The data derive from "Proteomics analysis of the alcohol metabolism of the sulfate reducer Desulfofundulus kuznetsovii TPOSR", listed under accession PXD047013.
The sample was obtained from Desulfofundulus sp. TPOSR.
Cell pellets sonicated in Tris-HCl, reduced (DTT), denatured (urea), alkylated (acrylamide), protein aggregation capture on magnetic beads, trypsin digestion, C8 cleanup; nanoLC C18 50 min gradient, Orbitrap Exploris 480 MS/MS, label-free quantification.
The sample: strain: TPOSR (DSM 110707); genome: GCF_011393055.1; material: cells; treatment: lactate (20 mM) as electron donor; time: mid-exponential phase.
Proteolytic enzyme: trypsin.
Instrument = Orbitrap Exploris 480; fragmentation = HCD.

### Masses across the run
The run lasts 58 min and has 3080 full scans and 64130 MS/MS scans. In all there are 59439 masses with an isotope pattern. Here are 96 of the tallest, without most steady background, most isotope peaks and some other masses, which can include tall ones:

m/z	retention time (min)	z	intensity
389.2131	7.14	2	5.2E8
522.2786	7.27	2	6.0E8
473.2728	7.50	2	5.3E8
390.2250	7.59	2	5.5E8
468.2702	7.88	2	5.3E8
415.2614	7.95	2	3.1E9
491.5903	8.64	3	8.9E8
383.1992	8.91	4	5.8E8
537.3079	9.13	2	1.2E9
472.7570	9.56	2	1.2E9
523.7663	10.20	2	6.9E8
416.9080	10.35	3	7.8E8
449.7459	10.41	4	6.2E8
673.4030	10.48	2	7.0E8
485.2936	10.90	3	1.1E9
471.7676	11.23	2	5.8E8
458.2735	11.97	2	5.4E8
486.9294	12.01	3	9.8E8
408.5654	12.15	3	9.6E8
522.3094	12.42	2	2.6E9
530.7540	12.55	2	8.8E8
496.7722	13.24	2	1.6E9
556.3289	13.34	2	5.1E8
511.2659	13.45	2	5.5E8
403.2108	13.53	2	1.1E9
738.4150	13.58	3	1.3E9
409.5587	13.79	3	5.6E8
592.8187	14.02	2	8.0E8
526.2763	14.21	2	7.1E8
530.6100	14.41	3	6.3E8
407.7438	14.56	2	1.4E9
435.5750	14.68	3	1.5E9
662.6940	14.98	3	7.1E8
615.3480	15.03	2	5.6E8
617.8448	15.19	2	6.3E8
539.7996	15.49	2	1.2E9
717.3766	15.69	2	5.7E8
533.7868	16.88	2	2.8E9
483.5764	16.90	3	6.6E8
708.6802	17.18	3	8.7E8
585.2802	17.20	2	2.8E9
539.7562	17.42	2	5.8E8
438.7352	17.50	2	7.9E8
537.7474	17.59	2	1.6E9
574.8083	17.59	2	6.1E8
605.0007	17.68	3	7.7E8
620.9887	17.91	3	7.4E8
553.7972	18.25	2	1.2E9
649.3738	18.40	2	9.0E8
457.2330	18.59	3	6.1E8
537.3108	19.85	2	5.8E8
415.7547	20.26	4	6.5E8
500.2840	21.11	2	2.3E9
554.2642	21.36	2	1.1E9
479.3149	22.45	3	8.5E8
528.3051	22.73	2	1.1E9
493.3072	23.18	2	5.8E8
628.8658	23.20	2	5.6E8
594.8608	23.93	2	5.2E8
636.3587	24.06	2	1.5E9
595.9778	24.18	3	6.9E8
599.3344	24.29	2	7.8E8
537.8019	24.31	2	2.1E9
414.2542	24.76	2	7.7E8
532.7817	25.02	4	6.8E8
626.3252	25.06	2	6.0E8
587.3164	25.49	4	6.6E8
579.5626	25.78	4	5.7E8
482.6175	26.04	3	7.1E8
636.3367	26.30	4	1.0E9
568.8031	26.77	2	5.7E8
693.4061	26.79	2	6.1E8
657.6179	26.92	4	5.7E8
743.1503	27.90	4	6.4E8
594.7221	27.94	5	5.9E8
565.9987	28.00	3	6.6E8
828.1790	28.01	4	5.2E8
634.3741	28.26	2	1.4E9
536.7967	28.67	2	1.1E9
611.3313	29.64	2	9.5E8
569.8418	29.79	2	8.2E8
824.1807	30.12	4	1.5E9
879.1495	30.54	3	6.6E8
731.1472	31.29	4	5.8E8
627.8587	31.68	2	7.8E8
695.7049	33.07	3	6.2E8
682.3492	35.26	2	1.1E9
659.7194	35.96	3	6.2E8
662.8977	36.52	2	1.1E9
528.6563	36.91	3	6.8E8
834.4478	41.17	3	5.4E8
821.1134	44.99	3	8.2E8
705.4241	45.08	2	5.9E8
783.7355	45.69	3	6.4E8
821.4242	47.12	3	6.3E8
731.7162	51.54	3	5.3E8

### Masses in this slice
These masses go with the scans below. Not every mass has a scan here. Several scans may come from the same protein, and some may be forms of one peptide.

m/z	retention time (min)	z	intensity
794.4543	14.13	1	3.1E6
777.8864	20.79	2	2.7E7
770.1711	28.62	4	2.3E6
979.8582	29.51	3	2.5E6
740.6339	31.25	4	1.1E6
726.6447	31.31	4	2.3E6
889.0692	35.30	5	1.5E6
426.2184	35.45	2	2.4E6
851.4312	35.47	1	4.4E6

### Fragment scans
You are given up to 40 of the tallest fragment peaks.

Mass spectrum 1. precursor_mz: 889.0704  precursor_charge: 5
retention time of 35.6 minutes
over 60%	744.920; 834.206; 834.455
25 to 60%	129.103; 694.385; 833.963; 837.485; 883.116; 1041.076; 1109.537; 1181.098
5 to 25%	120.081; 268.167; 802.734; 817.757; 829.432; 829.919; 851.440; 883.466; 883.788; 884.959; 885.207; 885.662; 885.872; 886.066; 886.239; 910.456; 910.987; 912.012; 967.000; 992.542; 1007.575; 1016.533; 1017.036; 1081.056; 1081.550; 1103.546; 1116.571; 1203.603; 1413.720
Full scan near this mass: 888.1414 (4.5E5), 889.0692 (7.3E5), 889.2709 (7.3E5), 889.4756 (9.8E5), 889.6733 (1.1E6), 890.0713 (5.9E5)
Ranking: {"MRESLTIYDPASRGIELVEAEPYFGKPGVPGVDRPPTQLR": "fairly high"}
Source protein: 2-oxoglutarate ferredoxin oxidoreductase subunit alpha (SAMN02745219_02100, A0A1M6HUB1, Desulfofundulus thermosubterraneus)
Explained peaks:
mz,ion
744.920,y14^2
837.485,y16^2
992.542,y18^2
1041.076,y19^2
694.385,y19^3
1109.537,b9
910.456,b16^2
967.000,b17^2
1016.533,b18^2
1081.056,b19^2
1116.571,b20^2
1181.098,b21^2
885.662,precursor-NH3^5
120.081,imm. F
1017.036,b18^2 isotope
1081.550,b19^2 isotope

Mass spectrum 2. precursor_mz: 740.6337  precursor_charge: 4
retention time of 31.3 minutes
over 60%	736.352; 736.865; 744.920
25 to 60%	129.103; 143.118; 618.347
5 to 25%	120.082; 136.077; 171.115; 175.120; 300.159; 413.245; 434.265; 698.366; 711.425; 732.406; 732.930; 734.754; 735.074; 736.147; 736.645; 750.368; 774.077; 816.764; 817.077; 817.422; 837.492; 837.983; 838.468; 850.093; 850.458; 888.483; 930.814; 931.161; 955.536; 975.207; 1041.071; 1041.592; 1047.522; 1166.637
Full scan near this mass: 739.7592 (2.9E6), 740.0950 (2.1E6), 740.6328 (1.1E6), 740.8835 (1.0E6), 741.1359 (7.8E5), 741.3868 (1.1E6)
Ranking: {"GIELVEAEPYFGKPGVPGVDRPPTQLR with a calcium ion in place of two protons (+37.947 Da) (unlocalised)": "low"}
Source protein: 2-oxoglutarate ferredoxin oxidoreductase subunit alpha (SAMN02745219_02100, A0A1M6HUB1, Desulfofundulus thermosubterraneus), if the peptide is right
Explained peaks:
mz,ion
175.120,y1
711.425,y6
434.265,y7^2
618.347,y11^2
744.920,y14^2
837.492,y16^2
1041.071,y19^2
171.115,b2
300.159,b3
413.245,b4
736.352,b13^2
750.368,b21^3
143.118,a2
736.147,precursor-H2O^4
120.082,imm. F
136.077,imm. Y

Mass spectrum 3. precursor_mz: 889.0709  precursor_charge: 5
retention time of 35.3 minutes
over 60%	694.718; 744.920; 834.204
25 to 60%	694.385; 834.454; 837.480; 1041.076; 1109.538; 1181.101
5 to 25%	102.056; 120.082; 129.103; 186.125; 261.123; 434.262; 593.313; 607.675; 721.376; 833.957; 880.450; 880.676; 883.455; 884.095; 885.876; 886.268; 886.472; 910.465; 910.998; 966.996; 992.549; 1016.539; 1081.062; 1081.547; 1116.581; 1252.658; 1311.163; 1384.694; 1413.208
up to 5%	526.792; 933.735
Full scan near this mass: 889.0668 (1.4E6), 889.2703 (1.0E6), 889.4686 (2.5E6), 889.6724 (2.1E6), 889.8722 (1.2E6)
Same precursor as scan 1 and at about the same time. Shared peaks include that scan's b19^2, b20^2, b21^2, y14^2, y16^2, y18^2, y19^2 and y19^3.
Ranking: {"MRESLTIYDPASRGIELVEAEPYFGKPGVPGVDRPPTQLR": "fairly high"}
Source protein: 2-oxoglutarate ferredoxin oxidoreductase subunit alpha (SAMN02745219_02100, A0A1M6HUB1, Desulfofundulus thermosubterraneus)
Explained peaks:
mz,ion
434.262,y7^2
744.920,y14^2
837.480,y16^2
607.675,y17^3
992.549,y18^2
1041.076,y19^2
694.385,y19^3
1109.538,b9
910.465,b16^2
966.996,b17^2
1016.539,b18^2
1081.062,b19^2
1116.581,b20^2
1181.101,b21^2
1311.163,b23^2
1384.694,b24^2
1413.208,b25^2
1081.547,a9
186.125,int. GK
261.123,int. PY
593.313,int. PYFGK
102.056,imm. E
120.082,imm. F
694.718,y19^3 isotope

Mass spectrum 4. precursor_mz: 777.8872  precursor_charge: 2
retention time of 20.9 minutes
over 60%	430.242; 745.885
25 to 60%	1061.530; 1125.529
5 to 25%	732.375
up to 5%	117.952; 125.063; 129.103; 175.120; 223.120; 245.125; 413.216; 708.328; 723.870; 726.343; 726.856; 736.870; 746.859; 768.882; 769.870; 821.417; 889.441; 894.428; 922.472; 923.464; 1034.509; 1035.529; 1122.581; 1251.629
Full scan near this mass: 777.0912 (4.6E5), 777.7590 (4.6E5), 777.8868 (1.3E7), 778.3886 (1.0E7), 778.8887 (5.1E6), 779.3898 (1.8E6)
Ranking: {"M[+15.9949]RESLTIYDPASR": "high"}
Source protein: 2-oxoglutarate ferredoxin oxidoreductase subunit alpha (SAMN02745219_02100, A0A1M6HUB1, Desulfofundulus thermosubterraneus)
Explained peaks:
mz,ion
175.120,y1
430.242,y4
708.328,y6
821.417,y7
922.472,y8
1122.581,y10
1251.629,y11
1125.529,b9
245.125,y2-NH3
413.216,y4-NH3
1061.530,b9-CH4SO
745.885,precursor-CH4SO^2
768.882,precursor-H2O^2

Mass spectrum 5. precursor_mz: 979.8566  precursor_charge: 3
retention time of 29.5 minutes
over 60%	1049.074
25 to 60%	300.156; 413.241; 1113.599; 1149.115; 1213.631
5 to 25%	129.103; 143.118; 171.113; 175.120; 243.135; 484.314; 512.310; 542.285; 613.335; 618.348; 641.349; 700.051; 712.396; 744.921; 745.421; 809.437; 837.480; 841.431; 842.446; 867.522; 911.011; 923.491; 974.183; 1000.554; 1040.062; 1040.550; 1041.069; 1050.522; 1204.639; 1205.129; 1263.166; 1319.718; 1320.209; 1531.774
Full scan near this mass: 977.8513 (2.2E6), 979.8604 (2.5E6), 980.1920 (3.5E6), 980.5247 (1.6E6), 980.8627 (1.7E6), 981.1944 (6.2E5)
Ranking: {"GIELVEAEP[+15.9949]YFGKPGVPGVDRPPTQLR": "medium"}
Source protein: 2-oxoglutarate ferredoxin oxidoreductase subunit alpha (SAMN02745219_02100, A0A1M6HUB1, Desulfofundulus thermosubterraneus), if the peptide is right
Explained peaks:
mz,ion
175.120,y1
867.522,y7
618.348,y11^2
744.921,y14^2
837.480,y16^2
911.011,y17^2
1049.074,y19^2
1113.599,y20^2
1149.115,y21^2
1213.631,y22^2
1263.166,y23^2
1319.718,y24^2
171.113,b2
300.156,b3
413.241,b4
512.310,b5
641.349,b6
712.396,b7
841.431,b8
1040.062,y19-H2O^2
1040.550,y19-NH3^2
1204.639,y22-H2O^2
1205.129,y22-NH3^2
143.118,a2
484.314,a5
974.183,precursor-NH3^3
243.135,int. IE
745.421,y14^2 isotope
1320.209,y24^2 isotope

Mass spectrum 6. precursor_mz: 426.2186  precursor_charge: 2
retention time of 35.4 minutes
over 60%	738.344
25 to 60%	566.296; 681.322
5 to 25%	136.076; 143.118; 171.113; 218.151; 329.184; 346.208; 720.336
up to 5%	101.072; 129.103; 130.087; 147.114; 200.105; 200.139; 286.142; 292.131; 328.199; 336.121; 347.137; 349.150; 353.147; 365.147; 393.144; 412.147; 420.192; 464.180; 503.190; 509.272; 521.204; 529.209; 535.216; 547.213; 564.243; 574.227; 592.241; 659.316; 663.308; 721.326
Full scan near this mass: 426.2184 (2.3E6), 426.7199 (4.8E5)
Ranking: {"LGDGYQAK": "high"}
Source protein: 2-oxoglutarate ferredoxin oxidoreductase subunit alpha (SAMN02745219_02100, A0A1M6HUB1, Desulfofundulus thermosubterraneus)
Explained peaks:
mz,ion
147.114,y1
218.151,y2
346.208,y3
509.272,y4
566.296,y5
681.322,y6
738.344,y7
171.113,b2
286.142,b3
129.103,y1-H2O
130.087,y1-NH3
200.139,y2-H2O
328.199,y3-H2O
329.184,y3-NH3
663.308,y6-H2O
720.336,y7-H2O
721.326,y7-NH3
143.118,a2
200.105,int. QA
292.131,int. YQ
336.121,int. DGY
349.150,int. GYQ
393.144,int. GDGY
420.192,int. GYQA
464.180,int. DGYQ
101.072,imm. Q
136.076,imm. Y

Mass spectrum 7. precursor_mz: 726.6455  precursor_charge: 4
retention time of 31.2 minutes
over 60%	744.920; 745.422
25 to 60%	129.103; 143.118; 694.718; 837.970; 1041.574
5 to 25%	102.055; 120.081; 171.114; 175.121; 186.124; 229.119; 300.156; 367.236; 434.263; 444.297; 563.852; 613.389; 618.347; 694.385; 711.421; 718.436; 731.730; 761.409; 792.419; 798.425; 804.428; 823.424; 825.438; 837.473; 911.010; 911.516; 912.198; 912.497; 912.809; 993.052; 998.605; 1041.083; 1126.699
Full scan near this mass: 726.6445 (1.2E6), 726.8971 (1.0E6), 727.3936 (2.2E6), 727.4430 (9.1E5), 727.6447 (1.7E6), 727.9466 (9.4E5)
Ranking: {"GIELVE[-18.0106]AEPYFGKPGVPGVDRPPTQLR": "very low", "GIELVEAE[-18.0106]PYFGKPGVPGVDRPPTQLR": "very low"}
These differ only in where the modification sits.
Source protein: 2-oxoglutarate ferredoxin oxidoreductase subunit alpha (SAMN02745219_02100, A0A1M6HUB1, Desulfofundulus thermosubterraneus), if the peptide is right
Explained peaks (best match):
mz,ion
175.121,y1
711.421,y6
434.263,y7^2
618.347,y11^2
744.920,y14^2
837.473,y16^2
911.010,y17^2
1041.083,y19^2
171.114,b2
300.156,b3
694.385,b7
823.424,b8
731.730,b21^3
143.118,a2
102.055,imm. E
120.081,imm. F
745.422,y14^2 isotope
837.970,y16^2 isotope

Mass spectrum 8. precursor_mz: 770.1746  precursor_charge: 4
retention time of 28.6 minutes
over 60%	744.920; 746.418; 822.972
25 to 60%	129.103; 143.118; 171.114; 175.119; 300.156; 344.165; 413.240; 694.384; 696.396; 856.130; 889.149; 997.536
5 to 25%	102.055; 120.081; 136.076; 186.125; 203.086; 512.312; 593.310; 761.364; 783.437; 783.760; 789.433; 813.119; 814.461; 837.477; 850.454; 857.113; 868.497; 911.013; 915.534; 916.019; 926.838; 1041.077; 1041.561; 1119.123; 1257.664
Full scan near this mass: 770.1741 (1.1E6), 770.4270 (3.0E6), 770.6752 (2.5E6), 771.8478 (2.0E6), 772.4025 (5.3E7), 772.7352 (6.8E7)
Ranking: not identified

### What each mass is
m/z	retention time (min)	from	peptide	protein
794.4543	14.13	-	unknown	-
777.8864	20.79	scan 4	M[+15.9949]RESLTIYDPASR	2-oxoglutarate ferredoxin oxidoreductase subunit alpha (A0A1M6HUB1)
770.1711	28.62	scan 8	unknown	-
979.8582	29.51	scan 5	GIELVEAEP[+15.9949]YFGKPGVPGVDRPPTQLR (uncertain)	2-oxoglutarate ferredoxin oxidoreductase subunit alpha (A0A1M6HUB1), if the peptide is right
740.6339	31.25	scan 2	GIELVEAEPYFGKPGVPGVDRPPTQLR plus a calcium ion in place of two protons (+37.947 Da), site not determined (only a guess)	2-oxoglutarate ferredoxin oxidoreductase subunit alpha (A0A1M6HUB1), if the peptide is right
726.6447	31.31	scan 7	GIELVE[-18.0106]AEPYFGKPGVPGVDRPPTQLR (only a guess)	2-oxoglutarate ferredoxin oxidoreductase subunit alpha (A0A1M6HUB1), if the peptide is right
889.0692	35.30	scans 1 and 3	MRESLTIYDPASRGIELVEAEPYFGKPGVPGVDRPPTQLR	2-oxoglutarate ferredoxin oxidoreductase subunit alpha (A0A1M6HUB1)
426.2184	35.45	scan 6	LGDGYQAK	2-oxoglutarate ferredoxin oxidoreductase subunit alpha (A0A1M6HUB1)
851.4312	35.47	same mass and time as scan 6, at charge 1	LGDGYQAK	2-oxoglutarate ferredoxin oxidoreductase subunit alpha (A0A1M6HUB1)

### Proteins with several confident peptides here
- Scans 1, 3, 4 and 6: 3 peptides of 2-oxoglutarate ferredoxin oxidoreductase subunit alpha (SAMN02745219_02100, A0A1M6HUB1, Desulfofundulus thermosubterraneus). These scans cover residues 174-221 of its 362 residues. Scans 2, 5 and 7 may belong here too.